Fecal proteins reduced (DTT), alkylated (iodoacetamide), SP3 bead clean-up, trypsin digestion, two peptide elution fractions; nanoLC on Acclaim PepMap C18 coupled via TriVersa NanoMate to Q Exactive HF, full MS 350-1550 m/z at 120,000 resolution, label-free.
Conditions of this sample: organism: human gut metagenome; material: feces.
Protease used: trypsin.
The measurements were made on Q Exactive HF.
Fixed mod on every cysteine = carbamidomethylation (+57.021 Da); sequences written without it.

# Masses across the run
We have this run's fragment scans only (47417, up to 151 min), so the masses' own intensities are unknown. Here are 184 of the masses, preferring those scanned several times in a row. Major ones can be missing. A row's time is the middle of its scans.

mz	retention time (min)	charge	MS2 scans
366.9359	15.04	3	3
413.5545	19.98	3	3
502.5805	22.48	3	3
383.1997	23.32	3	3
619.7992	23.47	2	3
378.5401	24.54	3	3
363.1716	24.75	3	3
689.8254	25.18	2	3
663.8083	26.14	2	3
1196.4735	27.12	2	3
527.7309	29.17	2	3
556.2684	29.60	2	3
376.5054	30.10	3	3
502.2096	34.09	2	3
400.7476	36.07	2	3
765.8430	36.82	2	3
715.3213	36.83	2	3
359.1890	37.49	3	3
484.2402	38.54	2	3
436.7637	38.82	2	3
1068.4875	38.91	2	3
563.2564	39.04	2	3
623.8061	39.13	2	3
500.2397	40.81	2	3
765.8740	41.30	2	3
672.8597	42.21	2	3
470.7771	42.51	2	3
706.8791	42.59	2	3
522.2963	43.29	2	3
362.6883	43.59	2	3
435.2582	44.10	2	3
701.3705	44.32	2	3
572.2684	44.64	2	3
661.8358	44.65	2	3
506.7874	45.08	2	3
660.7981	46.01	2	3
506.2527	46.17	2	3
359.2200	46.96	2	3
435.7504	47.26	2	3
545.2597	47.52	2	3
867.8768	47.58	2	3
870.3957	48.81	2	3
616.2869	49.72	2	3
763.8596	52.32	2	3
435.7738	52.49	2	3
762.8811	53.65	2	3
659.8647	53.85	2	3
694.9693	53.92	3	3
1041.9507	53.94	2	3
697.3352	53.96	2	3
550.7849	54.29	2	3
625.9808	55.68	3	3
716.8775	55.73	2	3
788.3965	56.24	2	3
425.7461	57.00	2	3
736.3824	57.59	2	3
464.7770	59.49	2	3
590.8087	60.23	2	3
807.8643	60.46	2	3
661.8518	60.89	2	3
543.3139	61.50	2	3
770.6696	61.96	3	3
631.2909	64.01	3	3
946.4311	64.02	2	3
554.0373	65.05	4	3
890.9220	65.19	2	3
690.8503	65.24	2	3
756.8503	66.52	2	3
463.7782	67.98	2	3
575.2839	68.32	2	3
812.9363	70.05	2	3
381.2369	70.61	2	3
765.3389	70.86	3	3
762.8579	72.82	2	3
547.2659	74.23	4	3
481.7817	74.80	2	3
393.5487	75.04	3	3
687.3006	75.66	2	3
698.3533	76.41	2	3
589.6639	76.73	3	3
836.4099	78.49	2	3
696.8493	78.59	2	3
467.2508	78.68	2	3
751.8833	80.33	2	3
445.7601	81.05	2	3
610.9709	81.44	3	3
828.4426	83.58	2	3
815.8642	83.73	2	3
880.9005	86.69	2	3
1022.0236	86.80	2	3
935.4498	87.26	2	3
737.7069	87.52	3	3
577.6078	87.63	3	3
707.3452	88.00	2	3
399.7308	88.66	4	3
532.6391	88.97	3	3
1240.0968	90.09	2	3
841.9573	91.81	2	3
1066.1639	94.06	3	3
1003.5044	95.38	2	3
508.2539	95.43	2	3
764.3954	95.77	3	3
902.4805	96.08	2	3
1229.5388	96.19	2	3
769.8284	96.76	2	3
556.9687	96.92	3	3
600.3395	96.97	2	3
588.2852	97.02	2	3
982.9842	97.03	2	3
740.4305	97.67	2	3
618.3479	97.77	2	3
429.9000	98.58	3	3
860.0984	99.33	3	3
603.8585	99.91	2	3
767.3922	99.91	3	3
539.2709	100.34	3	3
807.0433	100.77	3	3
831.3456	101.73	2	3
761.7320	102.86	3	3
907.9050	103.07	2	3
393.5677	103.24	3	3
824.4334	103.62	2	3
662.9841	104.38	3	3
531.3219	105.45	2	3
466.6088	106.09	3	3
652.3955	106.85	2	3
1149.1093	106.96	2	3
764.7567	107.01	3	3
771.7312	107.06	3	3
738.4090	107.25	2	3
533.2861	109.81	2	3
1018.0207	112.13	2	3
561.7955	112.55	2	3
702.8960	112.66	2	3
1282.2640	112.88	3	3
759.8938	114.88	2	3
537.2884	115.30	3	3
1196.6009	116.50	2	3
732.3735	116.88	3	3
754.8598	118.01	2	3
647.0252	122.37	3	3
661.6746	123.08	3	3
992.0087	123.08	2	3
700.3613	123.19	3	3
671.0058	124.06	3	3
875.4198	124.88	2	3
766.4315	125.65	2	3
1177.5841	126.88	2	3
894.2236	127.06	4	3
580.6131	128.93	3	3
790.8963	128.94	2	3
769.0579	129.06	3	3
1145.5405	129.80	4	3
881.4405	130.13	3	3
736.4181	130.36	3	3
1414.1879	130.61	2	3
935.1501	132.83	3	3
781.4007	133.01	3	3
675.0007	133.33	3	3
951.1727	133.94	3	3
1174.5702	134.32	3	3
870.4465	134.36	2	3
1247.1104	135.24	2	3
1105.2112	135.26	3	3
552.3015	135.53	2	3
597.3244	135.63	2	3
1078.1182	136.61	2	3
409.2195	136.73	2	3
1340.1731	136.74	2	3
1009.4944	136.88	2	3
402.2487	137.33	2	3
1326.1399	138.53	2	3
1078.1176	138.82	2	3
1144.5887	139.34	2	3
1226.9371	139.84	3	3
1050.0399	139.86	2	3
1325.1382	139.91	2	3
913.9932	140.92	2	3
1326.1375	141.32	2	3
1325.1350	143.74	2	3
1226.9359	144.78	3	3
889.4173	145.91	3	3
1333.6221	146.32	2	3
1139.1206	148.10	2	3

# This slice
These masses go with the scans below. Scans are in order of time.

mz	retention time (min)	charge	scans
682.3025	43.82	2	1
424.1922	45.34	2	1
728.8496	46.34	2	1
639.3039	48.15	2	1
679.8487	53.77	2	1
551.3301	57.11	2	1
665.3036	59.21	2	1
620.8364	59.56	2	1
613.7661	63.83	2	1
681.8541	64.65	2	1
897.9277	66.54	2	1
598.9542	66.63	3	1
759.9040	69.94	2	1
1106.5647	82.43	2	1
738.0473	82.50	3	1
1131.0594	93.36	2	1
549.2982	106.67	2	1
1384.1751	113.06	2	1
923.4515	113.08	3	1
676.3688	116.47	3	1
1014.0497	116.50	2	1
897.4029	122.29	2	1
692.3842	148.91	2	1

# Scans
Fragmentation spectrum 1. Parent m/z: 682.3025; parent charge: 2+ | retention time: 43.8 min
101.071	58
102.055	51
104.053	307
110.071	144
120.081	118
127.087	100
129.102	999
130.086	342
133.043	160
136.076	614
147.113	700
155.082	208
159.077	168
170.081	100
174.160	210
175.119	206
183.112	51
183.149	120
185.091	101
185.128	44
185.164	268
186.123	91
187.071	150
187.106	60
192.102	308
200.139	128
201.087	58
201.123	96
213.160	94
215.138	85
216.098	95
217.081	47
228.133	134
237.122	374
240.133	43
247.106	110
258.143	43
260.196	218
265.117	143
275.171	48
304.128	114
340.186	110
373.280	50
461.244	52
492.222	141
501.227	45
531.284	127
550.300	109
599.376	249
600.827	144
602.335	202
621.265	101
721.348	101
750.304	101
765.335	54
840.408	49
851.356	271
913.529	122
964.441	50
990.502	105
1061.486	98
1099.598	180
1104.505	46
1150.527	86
What each peak is:
  147.113 y_1 +K
  275.171 y_2 +Q
  492.222 y_4 +GC
  621.265 y_5 +E
  750.304 y_6 +E
  851.356 y_7 +T
  964.441 y_8 +L
  1061.486 y_9 +P
  129.102 y_1-H2O
  130.086 y_1-NH3
  258.143 y_2-NH3
  101.071 immonium Q
  102.055 immonium E
  104.053 immonium M
  133.043 immonium C(cam)
Matches:
* GGMGPLTEEGCQK, very high, 99%

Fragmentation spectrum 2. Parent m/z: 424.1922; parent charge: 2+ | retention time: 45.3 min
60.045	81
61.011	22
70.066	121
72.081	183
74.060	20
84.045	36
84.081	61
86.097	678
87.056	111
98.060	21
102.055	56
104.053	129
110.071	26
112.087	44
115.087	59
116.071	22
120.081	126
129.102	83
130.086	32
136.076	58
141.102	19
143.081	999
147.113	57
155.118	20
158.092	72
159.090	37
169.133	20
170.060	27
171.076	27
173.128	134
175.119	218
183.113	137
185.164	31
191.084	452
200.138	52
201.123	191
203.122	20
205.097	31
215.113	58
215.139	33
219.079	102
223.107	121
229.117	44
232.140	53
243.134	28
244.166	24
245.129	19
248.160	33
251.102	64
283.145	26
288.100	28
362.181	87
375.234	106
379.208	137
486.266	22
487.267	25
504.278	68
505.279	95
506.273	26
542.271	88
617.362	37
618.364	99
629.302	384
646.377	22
What each peak is:
  175.119 y_1 +R
  232.140 y_2 +G
  379.208 y_3 +F
  542.271 y_4 +Y
  629.302 y_5 +S
  219.079 b_2 +SM
  158.092 y_1-NH3
  215.113 y_2-NH3
  362.181 y_3-NH3
  288.100 b_3-H2O
  60.045 a_1
  191.084 a_2
  104.053 immonium M
  112.087 immonium R-NH3
  120.081 immonium F
  136.076 immonium Y
Matches:
* SMSYFGR, very high, 99%

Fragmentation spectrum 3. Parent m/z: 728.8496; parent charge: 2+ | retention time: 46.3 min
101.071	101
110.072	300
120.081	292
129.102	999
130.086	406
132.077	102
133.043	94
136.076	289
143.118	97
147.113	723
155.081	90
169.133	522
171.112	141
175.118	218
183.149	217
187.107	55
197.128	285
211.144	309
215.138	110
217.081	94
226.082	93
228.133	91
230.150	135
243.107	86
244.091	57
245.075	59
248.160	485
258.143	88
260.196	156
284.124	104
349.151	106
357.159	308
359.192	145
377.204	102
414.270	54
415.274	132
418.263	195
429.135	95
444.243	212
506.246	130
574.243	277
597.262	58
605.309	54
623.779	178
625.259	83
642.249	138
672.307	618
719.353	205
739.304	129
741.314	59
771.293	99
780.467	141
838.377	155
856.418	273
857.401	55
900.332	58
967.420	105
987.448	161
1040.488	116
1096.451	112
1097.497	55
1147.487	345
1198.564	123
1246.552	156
What each peak is:
  147.113 y_1 +K
  248.160 y_2 +T
  377.204 y_3 +E
  506.246 y_4 +E
  605.309 y_5 +V
  719.353 y_6 +N
  856.418 y_7 +H
  987.448 y_8 +M
  1147.487 y_9 +C
  574.243 y_9^2
  1246.552 y_10 +V
  623.779 y_10^2
  672.307 y_11^2 +P
  211.144 b_2 +IP
  129.102 y_1-H2O
  130.086 y_1-NH3
  230.150 y_2-H2O
  359.192 y_3-H2O
  183.149 a_2
  169.133 internal PV-CO
  197.128 internal PV
  357.159 internal PVC
  429.135 internal CMH
  625.259 internal PVCMH
  739.304 internal PVCMHN
  110.072 immonium H
  133.043 immonium C(cam)
Matches:
* IPVCMHNVEETK, very high, 99%

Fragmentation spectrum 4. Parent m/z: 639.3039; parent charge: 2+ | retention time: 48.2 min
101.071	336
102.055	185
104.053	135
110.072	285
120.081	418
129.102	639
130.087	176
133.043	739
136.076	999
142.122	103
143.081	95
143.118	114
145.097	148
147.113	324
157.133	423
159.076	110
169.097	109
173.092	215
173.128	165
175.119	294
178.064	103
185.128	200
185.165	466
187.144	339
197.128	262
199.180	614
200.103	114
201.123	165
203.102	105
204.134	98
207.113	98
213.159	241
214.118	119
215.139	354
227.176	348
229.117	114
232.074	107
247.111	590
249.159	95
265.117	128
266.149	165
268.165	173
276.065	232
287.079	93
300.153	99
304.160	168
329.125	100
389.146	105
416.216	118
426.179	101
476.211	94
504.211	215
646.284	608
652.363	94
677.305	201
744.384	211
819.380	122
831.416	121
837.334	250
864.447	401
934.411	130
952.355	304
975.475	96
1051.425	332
What each peak is:
  175.119 y_1 +R
  677.305 y_6
  837.334 y_7 +C
  952.355 y_8 +D
  1051.425 y_9 +V
  227.176 b_2 +II
  199.180 a_2
  101.071 immonium Q
  102.055 immonium E
  104.053 immonium M
  133.043 immonium C(cam)
Matches:
* IIVDCGMEQGR, moderate, 80%

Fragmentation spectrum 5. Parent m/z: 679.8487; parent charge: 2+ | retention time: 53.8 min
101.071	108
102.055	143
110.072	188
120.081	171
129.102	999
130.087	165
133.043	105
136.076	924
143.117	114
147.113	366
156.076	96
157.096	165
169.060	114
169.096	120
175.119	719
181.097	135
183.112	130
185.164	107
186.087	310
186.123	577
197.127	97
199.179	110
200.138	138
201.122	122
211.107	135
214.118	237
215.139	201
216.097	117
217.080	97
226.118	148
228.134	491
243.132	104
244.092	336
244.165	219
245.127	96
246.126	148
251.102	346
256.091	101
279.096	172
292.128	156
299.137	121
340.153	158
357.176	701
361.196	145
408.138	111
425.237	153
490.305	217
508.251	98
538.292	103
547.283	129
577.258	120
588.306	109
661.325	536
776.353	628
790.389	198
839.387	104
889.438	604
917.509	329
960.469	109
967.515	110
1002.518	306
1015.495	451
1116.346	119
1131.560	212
What each peak is:
  175.119 y_1 +R
  547.283 y_5
  661.325 y_6 +N
  776.353 y_7 +D
  889.438 y_8 +I
  1002.518 y_9 +L
  1131.560 y_10 +E
  228.134 b_2 +IN
  357.176 b_3 +E
  211.107 b_2-NH3
  340.153 b_3-NH3
  200.138 a_2
  102.055 immonium E
Matches:
* INELIDNGTVDR, very high, 99%

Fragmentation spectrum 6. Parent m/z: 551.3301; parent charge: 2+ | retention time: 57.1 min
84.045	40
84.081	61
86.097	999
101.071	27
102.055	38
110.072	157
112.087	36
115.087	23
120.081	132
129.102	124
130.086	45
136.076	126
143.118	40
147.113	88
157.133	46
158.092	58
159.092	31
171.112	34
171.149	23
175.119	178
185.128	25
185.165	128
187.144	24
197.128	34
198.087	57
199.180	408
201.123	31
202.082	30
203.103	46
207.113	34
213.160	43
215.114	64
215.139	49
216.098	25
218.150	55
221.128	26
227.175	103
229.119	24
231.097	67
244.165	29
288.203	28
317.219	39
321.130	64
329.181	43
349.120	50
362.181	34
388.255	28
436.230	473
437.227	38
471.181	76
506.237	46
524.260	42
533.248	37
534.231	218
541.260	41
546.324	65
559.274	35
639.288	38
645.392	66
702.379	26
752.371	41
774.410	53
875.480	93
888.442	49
What each peak is:
  147.113 y_1 +K
  218.150 y_2 +A
  317.219 y_3 +V
  388.255 y_4 +A
  546.324 y_6 +SA
  645.392 y_7 +V
  875.480 y_9 +TE
  227.175 b_2 +LI
  129.102 y_1-H2O
  130.086 y_1-NH3
  201.123 y_2-NH3
  199.180 a_2
  329.181 internal VSAA
  84.045 immonium E-H2O
  84.081 immonium K-NH3
  86.097 immonium L/I
  102.055 immonium E
Matches:
* LITEVSAAVAK, very high, 99%

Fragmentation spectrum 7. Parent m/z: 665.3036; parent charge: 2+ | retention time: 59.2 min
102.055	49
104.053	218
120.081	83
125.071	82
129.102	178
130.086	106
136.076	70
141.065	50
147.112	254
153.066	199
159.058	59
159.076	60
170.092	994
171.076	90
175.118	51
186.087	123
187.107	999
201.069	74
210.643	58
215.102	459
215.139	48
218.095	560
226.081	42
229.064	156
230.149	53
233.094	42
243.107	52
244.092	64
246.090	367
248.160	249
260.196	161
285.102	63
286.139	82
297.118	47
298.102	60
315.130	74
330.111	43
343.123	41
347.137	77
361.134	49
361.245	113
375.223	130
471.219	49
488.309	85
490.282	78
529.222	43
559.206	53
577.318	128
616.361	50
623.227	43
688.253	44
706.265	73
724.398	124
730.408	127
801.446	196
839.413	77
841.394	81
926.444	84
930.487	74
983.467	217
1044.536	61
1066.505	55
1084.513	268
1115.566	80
What each peak is:
  147.112 y_1 +K
  248.160 y_2 +T
  361.245 y_3 +I
  490.282 y_4 +E
  577.318 y_5 +S
  839.413 y_7 +DF
  926.444 y_8 +S
  983.467 y_9 +G
  1084.513 y_10 +T
  246.090 b_2 +NM
  347.137 b_3 +T
  129.102 y_1-H2O
  130.086 y_1-NH3
  230.149 y_2-H2O
  1066.505 y_10-H2O
  229.064 b_2-NH3
  330.111 b_3-NH3
  218.095 a_2
  361.134 internal TGSD
  102.055 immonium E
  104.053 immonium M
  120.081 immonium F
Matches:
* NMTGSDFSEITK, very high, 99%

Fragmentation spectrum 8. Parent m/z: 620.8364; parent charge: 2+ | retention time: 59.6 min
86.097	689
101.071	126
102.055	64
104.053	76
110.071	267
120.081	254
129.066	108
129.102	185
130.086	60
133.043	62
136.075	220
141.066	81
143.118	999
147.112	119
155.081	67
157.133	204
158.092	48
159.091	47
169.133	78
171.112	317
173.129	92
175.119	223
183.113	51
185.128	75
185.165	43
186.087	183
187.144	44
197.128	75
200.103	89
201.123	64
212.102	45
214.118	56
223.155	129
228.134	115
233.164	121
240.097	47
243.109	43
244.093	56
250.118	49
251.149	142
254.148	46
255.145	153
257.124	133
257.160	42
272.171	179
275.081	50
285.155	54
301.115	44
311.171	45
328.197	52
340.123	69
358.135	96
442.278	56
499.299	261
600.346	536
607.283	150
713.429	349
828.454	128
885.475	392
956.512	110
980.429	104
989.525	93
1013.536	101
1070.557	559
What each peak is:
  175.119 y_1 +R
  272.171 y_2 +P
  442.278 y_4 +GL
  499.299 y_5 +G
  600.346 y_6 +T
  713.429 y_7 +I
  828.454 y_8 +D
  885.475 y_9 +G
  956.512 y_10 +A
  1013.536 y_11 +G
  1070.557 y_12 +G
  171.112 b_2 +AV
  228.134 b_3 +G
  285.155 b_4 +G
  158.092 y_1-NH3
  255.145 y_2-NH3
  143.118 a_2
  257.160 a_4
  101.071 internal GA-CO
  129.066 internal GA
  186.087 internal GGA
  214.118 internal VGG
  243.109 internal GGAG
  244.093 internal AGD
  301.115 internal GAGD
  86.097 immonium L/I
Matches:
* AVGGAGDITGGLPR, very high, 99%

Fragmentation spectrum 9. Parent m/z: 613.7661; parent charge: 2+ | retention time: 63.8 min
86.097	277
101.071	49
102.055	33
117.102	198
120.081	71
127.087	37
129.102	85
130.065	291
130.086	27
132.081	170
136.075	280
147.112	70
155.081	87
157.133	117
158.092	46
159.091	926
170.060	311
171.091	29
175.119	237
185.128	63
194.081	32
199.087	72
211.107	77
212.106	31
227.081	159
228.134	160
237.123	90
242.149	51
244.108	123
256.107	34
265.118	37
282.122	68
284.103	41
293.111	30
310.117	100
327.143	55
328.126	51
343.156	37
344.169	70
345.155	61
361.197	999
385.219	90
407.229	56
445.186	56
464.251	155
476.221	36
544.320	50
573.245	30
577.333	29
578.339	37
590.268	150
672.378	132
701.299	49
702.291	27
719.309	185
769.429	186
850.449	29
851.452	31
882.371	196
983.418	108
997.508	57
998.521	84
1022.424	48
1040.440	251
What each peak is:
  175.119 y_1 +R
  361.197 y_2 +W
  476.221 y_3 +D
  590.268 y_4 +N
  719.309 y_5 +E
  882.371 y_6 +Y
  983.418 y_7 +T
  1040.440 y_8 +G
  244.108 b_2 +WG
  345.155 b_3 +T
  158.092 y_1-NH3
  344.169 y_2-NH3
  573.245 y_4-NH3
  701.299 y_5-H2O
  1022.424 y_8-H2O
  327.143 b_3-H2O
  237.123 internal TY-CO
  265.118 internal TY
  293.111 internal YE
  102.055 immonium E
  136.075 immonium Y
  159.091 immonium W
Matches:
* WGTYENDWR, very high, 99%

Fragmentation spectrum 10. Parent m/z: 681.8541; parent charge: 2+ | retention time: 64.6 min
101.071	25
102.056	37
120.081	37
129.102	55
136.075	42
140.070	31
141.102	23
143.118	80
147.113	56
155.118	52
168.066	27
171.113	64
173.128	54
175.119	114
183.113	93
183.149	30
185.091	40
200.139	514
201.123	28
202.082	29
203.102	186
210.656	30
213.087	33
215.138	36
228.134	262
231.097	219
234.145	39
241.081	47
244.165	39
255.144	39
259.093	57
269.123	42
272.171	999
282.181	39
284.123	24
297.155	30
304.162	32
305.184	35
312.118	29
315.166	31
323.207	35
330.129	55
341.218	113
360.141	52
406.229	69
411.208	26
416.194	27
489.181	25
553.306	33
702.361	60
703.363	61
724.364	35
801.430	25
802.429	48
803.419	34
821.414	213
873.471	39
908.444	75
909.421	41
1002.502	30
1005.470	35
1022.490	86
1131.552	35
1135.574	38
What each peak is:
  147.113 y_1 +K
  234.145 y_2 +S
  305.184 y_3 +A
  406.229 y_4 +T
  724.364 y_7 +GNF
  821.414 y_8 +P
  411.208 y_8^2
  908.444 y_9 +S
  1022.490 y_10 +N
  1135.574 y_11 +L
  228.134 b_2 +NL
  341.218 b_3 +L
  129.102 y_1-H2O
  1005.470 y_10-NH3
  323.207 b_3-H2O
  200.139 a_2
  269.123 internal PGN
  297.155 internal LNS-H2O
  315.166 internal LNS
  416.194 internal PGNF
  120.081 immonium F
Matches:
* NLLNSPGNFTASK, very high, 99%
Apparently also in the isolation window: TEEEAVAMIDPR, charge 2, m/z 680.82; its peaks: y_1 175.119, b_2 231.097, y_2 272.171, b_3 360.141, b_4 489.181, y_6 702.361, y_7 801.430

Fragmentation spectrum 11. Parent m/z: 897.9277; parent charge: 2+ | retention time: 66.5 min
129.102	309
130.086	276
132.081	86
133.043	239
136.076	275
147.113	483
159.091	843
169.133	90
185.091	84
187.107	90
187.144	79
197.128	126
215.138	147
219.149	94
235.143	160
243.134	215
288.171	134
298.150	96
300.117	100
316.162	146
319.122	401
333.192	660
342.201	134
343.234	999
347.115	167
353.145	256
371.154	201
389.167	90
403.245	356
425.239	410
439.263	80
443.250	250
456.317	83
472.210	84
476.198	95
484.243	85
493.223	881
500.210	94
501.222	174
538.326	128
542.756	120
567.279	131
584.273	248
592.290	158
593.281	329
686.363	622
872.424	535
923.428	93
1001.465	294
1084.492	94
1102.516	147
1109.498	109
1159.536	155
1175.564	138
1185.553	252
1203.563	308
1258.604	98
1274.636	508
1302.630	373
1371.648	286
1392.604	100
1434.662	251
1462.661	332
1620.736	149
What each peak is:
  147.113 y_1 +K
  333.192 y_2 +W
  493.223 y_3 +C
  592.290 y_4 +V
  923.428 y_7 +ETT
  1109.498 y_9 +AD
  1392.604 y_12 +PAD
  403.245 b_3 +VFR
  686.363 b_6 +PAD
  872.424 b_8 +AD
  1001.465 b_9 +E
  1102.516 b_10 +T
  1203.563 b_11 +T
  1302.630 b_12 +V
  1462.661 b_13 +C
  129.102 y_1-H2O
  130.086 y_1-NH3
  316.162 y_2-NH3
  476.198 y_3-NH3
  542.756 b_10-H2O^2
  1185.553 b_11-H2O
  593.281 b_11-H2O^2
  219.149 a_2
  1175.564 a_11
  1274.636 a_12
  1434.662 a_13
  319.122 internal CW-CO
  347.115 internal CW
  133.043 immonium C(cam)
  159.091 immonium W
Matches:
* VFRPADADETTVCWK, very high, 99%

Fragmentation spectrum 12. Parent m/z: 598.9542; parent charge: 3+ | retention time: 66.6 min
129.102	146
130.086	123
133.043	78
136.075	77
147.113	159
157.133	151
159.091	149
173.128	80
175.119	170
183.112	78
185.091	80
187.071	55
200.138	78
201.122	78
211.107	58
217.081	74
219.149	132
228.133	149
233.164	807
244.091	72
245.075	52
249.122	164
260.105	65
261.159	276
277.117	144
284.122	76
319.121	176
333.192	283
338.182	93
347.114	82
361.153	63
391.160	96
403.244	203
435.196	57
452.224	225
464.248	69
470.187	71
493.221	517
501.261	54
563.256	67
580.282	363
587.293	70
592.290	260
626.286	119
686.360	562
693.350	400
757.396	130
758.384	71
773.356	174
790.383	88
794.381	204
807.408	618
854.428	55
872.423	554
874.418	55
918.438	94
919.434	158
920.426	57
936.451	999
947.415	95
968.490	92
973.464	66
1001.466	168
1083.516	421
The same neutral mass as scan 11, at another charge and at about the same time. Shared peaks include scan 11's b_3, b_6, b_8, b_9, y_1, y_2, y_3 and y_4.
What each peak is:
  147.113 y_1 +K
  333.192 y_2 +W
  493.221 y_3 +C
  592.290 y_4 +V
  794.381 y_6 +TT
  403.244 b_3 +VFR
  686.360 b_6 +PAD
  757.396 b_7 +A
  872.423 b_8 +D
  1001.466 b_9 +E
  129.102 y_1-H2O
  130.086 y_1-NH3
  219.149 a_2
  284.122 internal PAD
  361.153 internal TVC
  470.187 internal PADAD
  133.043 immonium C(cam)
  159.091 immonium W
Matches:
* VFRPADADETTVCWK, very high, 99%
Apparently also in the isolation window: IFENLQNYR, charge 2, m/z 598.81; its peaks: y_1 175.119, b_2 261.159, y_2 338.182, y_3 452.224, y_4 580.282, y_6 807.408, y_7 936.451, y_8 1083.516

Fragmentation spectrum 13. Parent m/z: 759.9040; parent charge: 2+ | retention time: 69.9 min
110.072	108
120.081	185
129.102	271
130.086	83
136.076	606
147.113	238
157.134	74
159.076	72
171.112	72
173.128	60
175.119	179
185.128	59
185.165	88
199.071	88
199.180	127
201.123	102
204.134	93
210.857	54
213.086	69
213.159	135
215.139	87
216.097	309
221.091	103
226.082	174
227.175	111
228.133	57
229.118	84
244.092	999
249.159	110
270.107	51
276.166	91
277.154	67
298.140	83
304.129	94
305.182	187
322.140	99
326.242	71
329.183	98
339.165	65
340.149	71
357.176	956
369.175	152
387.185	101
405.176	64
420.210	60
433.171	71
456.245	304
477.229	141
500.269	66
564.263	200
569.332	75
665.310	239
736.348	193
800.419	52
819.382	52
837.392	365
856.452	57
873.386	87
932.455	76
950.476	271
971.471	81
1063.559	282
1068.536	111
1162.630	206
What each peak is:
  147.113 y_1 +K
  204.134 y_2 +G
  305.182 y_3 +T
  420.210 y_4 +D
  477.229 y_5 +G
  564.263 y_6 +S
  665.310 y_7 +T
  736.348 y_8 +A
  837.392 y_9 +T
  950.476 y_10 +L
  1063.559 y_11 +I
  1162.630 y_12 +V
  244.092 b_2 +NE
  357.176 b_3 +I
  456.245 b_4 +V
  569.332 b_5 +I
  129.102 y_1-H2O
  130.086 y_1-NH3
  819.382 y_9-H2O
  226.082 b_2-H2O
  339.165 b_3-H2O
  340.149 b_3-NH3
  216.097 a_2
  329.183 a_3
  159.076 internal TG
  185.165 internal IV-CO
  199.180 internal IL-CO
  213.159 internal IV
  215.139 internal LT
  227.175 internal IL
  326.242 internal IVI
Matches:
* NEIVILTATSGDTGK, very high, 99%

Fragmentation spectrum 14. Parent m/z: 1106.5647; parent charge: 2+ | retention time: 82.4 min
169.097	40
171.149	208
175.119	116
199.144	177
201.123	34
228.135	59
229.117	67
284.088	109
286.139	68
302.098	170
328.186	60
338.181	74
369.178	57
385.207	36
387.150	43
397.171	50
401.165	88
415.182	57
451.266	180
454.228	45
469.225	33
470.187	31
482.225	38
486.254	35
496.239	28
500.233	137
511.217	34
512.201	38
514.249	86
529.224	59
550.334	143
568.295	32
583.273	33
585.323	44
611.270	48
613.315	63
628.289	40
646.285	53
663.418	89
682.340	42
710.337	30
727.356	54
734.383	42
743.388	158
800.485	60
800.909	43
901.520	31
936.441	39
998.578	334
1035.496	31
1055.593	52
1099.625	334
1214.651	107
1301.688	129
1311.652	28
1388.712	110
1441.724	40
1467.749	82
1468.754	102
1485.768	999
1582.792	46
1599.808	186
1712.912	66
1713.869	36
What each peak is:
  175.119 y_1 +R
  338.181 y_2 +Y
  451.266 y_3 +L
  550.334 y_4 +V
  663.418 y_5 +L
  800.485 y_6 +H
  901.520 y_7 +T
  998.578 y_8 +P
  1099.625 y_9 +T
  1214.651 y_10 +D
  1301.688 y_11 +S
  1388.712 y_12 +S
  1485.768 y_13 +P
  743.388 y_13^2
  1599.808 y_14 +N
  199.144 b_2 +VV
  328.186 b_3 +E
  385.207 b_4 +G
  500.233 b_5 +D
  613.315 b_6 +L
  727.356 b_7 +N
  1467.749 y_13-H2O
  1468.754 y_13-NH3
  734.383 y_13-H2O^2
  1582.792 y_14-NH3
  482.225 b_5-H2O
  710.337 b_7-NH3
  171.149 a_2
  585.323 a_6
  201.123 internal VE-CO
  228.135 internal LN
  229.117 internal VE
  284.088 internal EGD-H2O
  286.139 internal VEG
  302.098 internal EGD
  387.150 internal PSSD
  401.165 internal VEGD
  415.182 internal EGDL
Matches:
* VVEGDLNPSSDTPTHLVLYR, very high, 99%

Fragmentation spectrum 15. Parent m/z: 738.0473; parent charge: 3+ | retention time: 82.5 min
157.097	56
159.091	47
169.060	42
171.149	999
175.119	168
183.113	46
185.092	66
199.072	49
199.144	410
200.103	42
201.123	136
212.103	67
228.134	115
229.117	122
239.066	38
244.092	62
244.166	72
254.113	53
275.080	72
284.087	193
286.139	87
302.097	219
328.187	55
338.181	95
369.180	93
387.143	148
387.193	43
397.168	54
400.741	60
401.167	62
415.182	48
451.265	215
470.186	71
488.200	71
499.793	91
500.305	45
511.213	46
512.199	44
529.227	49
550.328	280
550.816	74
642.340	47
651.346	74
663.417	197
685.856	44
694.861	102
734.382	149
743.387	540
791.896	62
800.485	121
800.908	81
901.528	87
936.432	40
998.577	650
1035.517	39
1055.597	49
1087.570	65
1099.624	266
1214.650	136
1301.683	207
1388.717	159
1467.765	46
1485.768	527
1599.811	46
The same neutral mass as scan 14, in a different charge state and at about the same time. Recurring here: that scan's y_8, y_9, y_10, y_11, y_12, y_13, y_13^2 and y_14.
What each peak is:
  175.119 y_1 +R
  338.181 y_2 +Y
  451.265 y_3 +L
  550.328 y_4 +V
  663.417 y_5 +L
  400.741 y_6^2 +H
  901.528 y_7 +T
  998.577 y_8 +P
  499.793 y_8^2
  1099.624 y_9 +T
  1214.650 y_10 +D
  1301.683 y_11 +S
  651.346 y_11^2
  1388.717 y_12 +S
  694.861 y_12^2
  1485.768 y_13 +P
  743.387 y_13^2
  1599.811 y_14 +N
  199.144 b_2 +VV
  328.187 b_3 +E
  642.340 y_11-H2O^2
  685.856 y_12-H2O^2
  1467.765 y_13-H2O
  734.382 y_13-H2O^2
  791.896 y_14-NH3^2
  171.149 a_2
  157.097 internal PS-CO
  185.092 internal PS
  201.123 internal VE-CO
  212.103 internal NP
  228.134 internal LN
  229.117 internal VE
  284.087 internal EGD-H2O
  286.139 internal VEG
  302.097 internal EGD
  401.167 internal VEGD
  415.182 internal EGDL
  488.200 internal PSSDT
Matches:
* VVEGDLNPSSDTPTHLVLYR, very high, 99%

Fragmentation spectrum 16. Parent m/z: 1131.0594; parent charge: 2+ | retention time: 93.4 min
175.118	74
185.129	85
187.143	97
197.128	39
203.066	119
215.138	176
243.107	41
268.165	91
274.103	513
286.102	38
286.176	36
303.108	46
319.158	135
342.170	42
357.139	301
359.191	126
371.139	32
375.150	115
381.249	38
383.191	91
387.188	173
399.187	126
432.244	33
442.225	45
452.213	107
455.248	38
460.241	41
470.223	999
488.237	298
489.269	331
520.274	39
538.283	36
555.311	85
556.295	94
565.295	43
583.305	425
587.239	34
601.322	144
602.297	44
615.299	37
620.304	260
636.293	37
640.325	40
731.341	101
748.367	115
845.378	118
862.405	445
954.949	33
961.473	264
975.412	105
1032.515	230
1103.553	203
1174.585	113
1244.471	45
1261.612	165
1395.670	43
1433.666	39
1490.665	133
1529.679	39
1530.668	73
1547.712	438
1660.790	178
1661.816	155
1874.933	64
What each peak is:
  319.158 y_3 +GDK
  432.244 y_4 +L
  489.269 y_5 +G
  620.304 y_6 +M
  748.367 y_7 +Q
  862.405 y_8 +N
  961.473 y_9 +V
  1032.515 y_10 +A
  1103.553 y_11 +A
  1174.585 y_12 +A
  1261.612 y_13 +S
  1433.666 y_15 +GD
  1490.665 y_16 +G
  1547.712 y_17 +G
  1660.790 y_18 +I
  1874.933 y_20 +TI
  203.066 b_2 +SD
  274.103 b_3 +A
  387.188 b_4 +I
  488.237 b_5 +T
  601.322 b_6 +I
  602.297 y_6-H2O
  731.341 y_7-NH3
  845.378 y_8-NH3
  1529.679 y_17-H2O
  1530.668 y_17-NH3
  470.223 b_5-H2O
  583.305 b_6-H2O
  359.191 a_4
  460.241 a_5
  185.129 internal AI
  187.143 internal IT-CO
  197.128 internal IT-H2O
  215.138 internal IT
  243.107 internal NQ
  268.165 internal AIT-H2O
  286.176 internal AIT
Matches:
* SDAITIIGGGDSAAAVNQMGLGDK, very high, 99%

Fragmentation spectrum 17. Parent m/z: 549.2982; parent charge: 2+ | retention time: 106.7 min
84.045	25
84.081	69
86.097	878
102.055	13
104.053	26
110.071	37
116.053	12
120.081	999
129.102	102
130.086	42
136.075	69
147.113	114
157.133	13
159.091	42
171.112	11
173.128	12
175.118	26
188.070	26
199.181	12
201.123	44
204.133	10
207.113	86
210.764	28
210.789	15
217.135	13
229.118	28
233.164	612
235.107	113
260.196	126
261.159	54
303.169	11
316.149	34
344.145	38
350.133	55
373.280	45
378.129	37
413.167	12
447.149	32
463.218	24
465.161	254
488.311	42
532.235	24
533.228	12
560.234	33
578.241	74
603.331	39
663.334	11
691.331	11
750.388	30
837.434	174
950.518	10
What each peak is:
  147.113 y_1 +K
  260.196 y_2 +L
  373.280 y_3 +I
  488.311 y_4 +D
  603.331 y_5 +D
  837.434 y_7 +SF
  950.518 y_8 +I
  261.159 b_2 +FI
  129.102 y_1-H2O
  130.086 y_1-NH3
  233.164 a_2
  173.128 internal IS-CO
  201.123 internal IS
  207.113 internal SF-CO
  229.118 internal DI
  235.107 internal SF
  344.145 internal DDI
  350.133 internal SFD
  378.129 internal FDD
  463.218 internal ISFD
  465.161 internal SFDD
  84.081 immonium K-NH3
  86.097 immonium L/I
  120.081 immonium F
Matches:
* FISFDDILK, very high, 99%

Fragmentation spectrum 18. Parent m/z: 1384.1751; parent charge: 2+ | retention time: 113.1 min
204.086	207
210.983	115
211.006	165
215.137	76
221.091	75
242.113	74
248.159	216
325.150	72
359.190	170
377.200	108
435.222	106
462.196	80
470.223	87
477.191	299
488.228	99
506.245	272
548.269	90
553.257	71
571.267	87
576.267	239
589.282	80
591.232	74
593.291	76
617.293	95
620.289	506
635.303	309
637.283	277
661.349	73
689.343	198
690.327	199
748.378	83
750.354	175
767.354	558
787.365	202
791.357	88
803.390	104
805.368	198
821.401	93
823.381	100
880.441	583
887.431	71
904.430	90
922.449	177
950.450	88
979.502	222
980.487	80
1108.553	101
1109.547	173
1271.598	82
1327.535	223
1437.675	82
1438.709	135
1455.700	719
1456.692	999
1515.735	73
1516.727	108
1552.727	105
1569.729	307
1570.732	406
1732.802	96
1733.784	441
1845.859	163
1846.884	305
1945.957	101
What each peak is:
  248.159 y_2 +TK
  377.200 y_3 +E
  506.245 y_4 +E
  620.289 y_5 +N
  767.354 y_6 +F
  880.441 y_7 +L
  979.502 y_8 +V
  1108.553 y_9 +E
  1271.598 y_10 +Y
  1455.700 y_12 +PS
  1569.729 y_13 +N
  1732.802 y_14 +Y
  1845.859 y_15 +L
  221.091 b_2 +YG
  435.222 b_4 +IT
  593.291 b_6 +GT
  823.381 b_8 +TE
  922.449 b_9 +V
  359.190 y_3-H2O
  488.228 y_4-H2O
  1437.675 y_12-H2O
  1552.727 y_13-NH3
  805.368 b_8-H2O
  904.430 b_9-H2O
  215.137 internal IT
  462.196 internal YNPS
  576.267 internal PSYEV
  689.343 internal PSYEVL
  1456.692 y_12 13C
  1570.732 y_13 13C
Matches:
* YGITGTTEVLYNPSYEVLFNEETK, very high, 99%

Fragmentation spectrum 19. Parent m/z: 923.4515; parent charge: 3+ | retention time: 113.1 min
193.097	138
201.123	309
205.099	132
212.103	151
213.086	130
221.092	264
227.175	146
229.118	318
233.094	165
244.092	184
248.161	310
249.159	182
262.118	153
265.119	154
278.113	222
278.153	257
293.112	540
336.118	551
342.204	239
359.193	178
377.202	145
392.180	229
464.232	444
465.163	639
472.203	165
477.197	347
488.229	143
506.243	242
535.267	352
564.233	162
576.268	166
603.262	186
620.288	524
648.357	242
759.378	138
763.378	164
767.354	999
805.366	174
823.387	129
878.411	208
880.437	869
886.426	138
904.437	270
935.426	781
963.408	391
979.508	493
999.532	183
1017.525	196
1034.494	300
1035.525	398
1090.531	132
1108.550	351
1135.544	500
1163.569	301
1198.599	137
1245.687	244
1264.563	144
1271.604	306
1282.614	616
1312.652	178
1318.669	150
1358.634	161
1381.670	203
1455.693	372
What each peak is:
  248.161 y_2 +TK
  377.202 y_3 +E
  506.243 y_4 +E
  620.288 y_5 +N
  767.354 y_6 +F
  880.437 y_7 +L
  979.508 y_8 +V
  1108.550 y_9 +E
  1271.604 y_10 +Y
  1358.634 y_11 +S
  1455.693 y_12 +P
  221.092 b_2 +YG
  823.387 b_8
  1035.525 b_10 +VL
  1198.599 b_11 +Y
  1312.652 b_12 +N
  359.193 y_3-H2O
  488.229 y_4-H2O
  603.262 y_5-NH3
  1090.531 y_9-H2O
  805.366 b_8-H2O
  904.437 b_9-H2O
  1017.525 b_10-H2O
  193.097 a_2
  342.204 internal EVL
  392.180 internal YEV
  477.197 internal PSYE
  576.268 internal PSYEV
Matches:
* YGITGTTEVLYNPSYEVLFNEETK as its M+1 isotope, very high, 99%

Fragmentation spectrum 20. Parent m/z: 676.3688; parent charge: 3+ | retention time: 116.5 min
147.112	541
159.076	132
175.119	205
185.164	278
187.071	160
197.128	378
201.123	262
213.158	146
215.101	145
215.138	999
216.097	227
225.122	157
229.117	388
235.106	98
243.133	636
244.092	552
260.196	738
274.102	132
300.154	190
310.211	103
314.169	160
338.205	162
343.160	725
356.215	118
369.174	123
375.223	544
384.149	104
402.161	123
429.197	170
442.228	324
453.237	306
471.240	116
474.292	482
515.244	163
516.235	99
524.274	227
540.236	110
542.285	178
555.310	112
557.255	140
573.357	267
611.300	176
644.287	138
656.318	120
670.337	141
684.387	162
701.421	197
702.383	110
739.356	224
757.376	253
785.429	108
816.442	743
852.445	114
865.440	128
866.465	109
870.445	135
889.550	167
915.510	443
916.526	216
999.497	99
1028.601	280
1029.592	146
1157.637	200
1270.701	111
What each peak is:
  147.112 y_1 +K
  260.196 y_2 +I
  375.223 y_3 +D
  474.292 y_4 +V
  573.357 y_5 +V
  701.421 y_6 +Q
  816.442 y_7 +D
  915.510 y_8 +V
  1028.601 y_9 +L
  1157.637 y_10 +E
  1270.701 y_11 +L
  243.133 b_2 +EI
  356.215 b_3 +I
  471.240 b_4 +D
  542.285 b_5 +A
  757.376 b_7 +SQ
  870.445 b_8 +L
  999.497 b_9 +E
  684.387 y_6-NH3
  225.122 b_2-H2O
  338.205 b_3-H2O
  453.237 b_4-H2O
  524.274 b_5-H2O
  611.300 b_6-H2O
  739.356 b_7-H2O
  852.445 b_8-H2O
  215.138 a_2
  159.076 internal AS
  185.164 internal LV-CO
  187.071 internal DA
  201.123 internal ID-CO
  213.158 internal LV
  215.101 internal VD
  216.097 internal SQ
  229.117 internal ID
  244.092 internal DQ
  274.102 internal DAS
  300.154 internal IDA
  314.169 internal VVD
  343.160 internal VDQ
  402.161 internal DASQ
  442.228 internal VDQV
Matches:
* EIIDASQLELVDQVVDIK, very high, 99%

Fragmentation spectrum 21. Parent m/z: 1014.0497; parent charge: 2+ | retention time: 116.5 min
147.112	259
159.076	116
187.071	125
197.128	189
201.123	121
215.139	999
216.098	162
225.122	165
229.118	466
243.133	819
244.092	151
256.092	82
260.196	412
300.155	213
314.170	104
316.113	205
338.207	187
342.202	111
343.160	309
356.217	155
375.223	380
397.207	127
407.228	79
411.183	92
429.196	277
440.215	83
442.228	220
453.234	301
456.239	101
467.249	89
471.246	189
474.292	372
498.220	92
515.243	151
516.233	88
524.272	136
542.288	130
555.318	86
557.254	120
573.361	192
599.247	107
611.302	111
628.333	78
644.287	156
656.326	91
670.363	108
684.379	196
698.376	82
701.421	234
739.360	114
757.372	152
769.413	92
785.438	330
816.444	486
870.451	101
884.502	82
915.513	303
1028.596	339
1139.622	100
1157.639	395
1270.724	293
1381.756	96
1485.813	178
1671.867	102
Same neutral mass as scan 20, at another charge and at about the same time. The peaks in common include that scan's y_4, y_5, y_6, y_7, y_8, y_9, y_10 and y_11.
What each peak is:
  147.112 y_1 +K
  260.196 y_2 +I
  375.223 y_3 +D
  474.292 y_4 +V
  573.361 y_5 +V
  701.421 y_6 +Q
  816.444 y_7 +D
  915.513 y_8 +V
  1028.596 y_9 +L
  1157.639 y_10 +E
  1270.724 y_11 +L
  1485.813 y_13 +SQ
  1671.867 y_15 +DA
  243.133 b_2 +EI
  356.217 b_3 +I
  471.246 b_4 +D
  757.372 b_7 +ASQ
  870.451 b_8 +L
  1139.622 y_10-H2O
  1381.756 y_12-NH3
  225.122 b_2-H2O
  338.207 b_3-H2O
  453.234 b_4-H2O
  524.272 b_5-H2O
  611.302 b_6-H2O
  739.360 b_7-H2O
  215.139 a_2
  159.076 internal AS
  187.071 internal DA
  201.123 internal ID-CO
  216.098 internal SQ
  229.118 internal ID
  244.092 internal DQ
  300.155 internal IDA
  314.170 internal VVD
  342.202 internal IID
  343.160 internal VDQ
  442.228 internal VDQV
Matches:
* EIIDASQLELVDQVVDIK, very high, 99%

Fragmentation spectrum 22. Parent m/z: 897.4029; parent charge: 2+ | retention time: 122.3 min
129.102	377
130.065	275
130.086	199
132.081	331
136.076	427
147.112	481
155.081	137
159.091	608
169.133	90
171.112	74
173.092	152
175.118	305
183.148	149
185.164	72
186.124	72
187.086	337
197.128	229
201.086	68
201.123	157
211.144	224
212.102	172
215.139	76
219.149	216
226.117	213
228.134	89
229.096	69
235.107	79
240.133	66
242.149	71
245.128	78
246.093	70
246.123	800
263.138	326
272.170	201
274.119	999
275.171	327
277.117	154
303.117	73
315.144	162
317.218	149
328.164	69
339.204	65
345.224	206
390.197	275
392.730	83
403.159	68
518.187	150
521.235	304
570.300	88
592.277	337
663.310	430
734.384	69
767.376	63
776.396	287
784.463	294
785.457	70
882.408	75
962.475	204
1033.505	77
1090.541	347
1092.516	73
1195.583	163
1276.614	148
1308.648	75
What each peak is:
  147.112 y_1 +K
  275.171 y_3 +GA
  390.197 y_4 +D
  521.235 y_5 +M
  592.277 y_6 +A
  663.310 y_7 +A
  776.396 y_8 +L
  962.475 y_9 +W
  1033.505 y_10 +A
  1090.541 y_11 +G
  1276.614 y_12 +W
  274.119 b_2 +SW
  403.159 b_3 +E
  518.187 b_4 +D
  129.102 y_1-H2O
  130.086 y_1-NH3
  201.123 y_2-NH3
  246.123 a_2
  315.144 internal WGA
  159.091 immonium W
Matches:
* SWEDWGAWLAAMDGAK, very high, 99%

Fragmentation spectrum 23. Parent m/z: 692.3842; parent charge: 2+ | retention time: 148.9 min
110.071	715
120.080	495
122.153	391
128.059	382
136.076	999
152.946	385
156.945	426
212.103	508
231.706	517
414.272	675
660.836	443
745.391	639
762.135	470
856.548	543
What each peak is:
  745.391 y_6
  212.103 b_2 +NP
Matches:
* NPISVKNELVDR, low, 40%

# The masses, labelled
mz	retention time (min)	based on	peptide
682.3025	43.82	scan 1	GGMGPLTEEGCQK
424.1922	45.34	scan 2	SMSYFGR
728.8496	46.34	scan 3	IPVCMHNVEETK
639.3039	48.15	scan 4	IIVDCGMEQGR (uncertain)
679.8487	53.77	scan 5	INELIDNGTVDR
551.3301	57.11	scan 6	LITEVSAAVAK
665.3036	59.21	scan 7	NMTGSDFSEITK
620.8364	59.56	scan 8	AVGGAGDITGGLPR
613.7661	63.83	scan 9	WGTYENDWR
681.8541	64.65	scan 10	NLLNSPGNFTASK
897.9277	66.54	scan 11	VFRPADADETTVCWK
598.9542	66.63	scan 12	VFRPADADETTVCWK
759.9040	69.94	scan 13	NEIVILTATSGDTGK
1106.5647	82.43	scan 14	VVEGDLNPSSDTPTHLVLYR
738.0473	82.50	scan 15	VVEGDLNPSSDTPTHLVLYR
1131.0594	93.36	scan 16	SDAITIIGGGDSAAAVNQMGLGDK
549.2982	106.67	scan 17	FISFDDILK
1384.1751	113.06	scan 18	YGITGTTEVLYNPSYEVLFNEETK
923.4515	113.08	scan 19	YGITGTTEVLYNPSYEVLFNEETK as its M+1 isotope
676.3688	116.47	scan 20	EIIDASQLELVDQVVDIK
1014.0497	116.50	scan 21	EIIDASQLELVDQVVDIK
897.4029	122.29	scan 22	SWEDWGAWLAAMDGAK
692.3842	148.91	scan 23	NPISVKNELVDR (only a guess)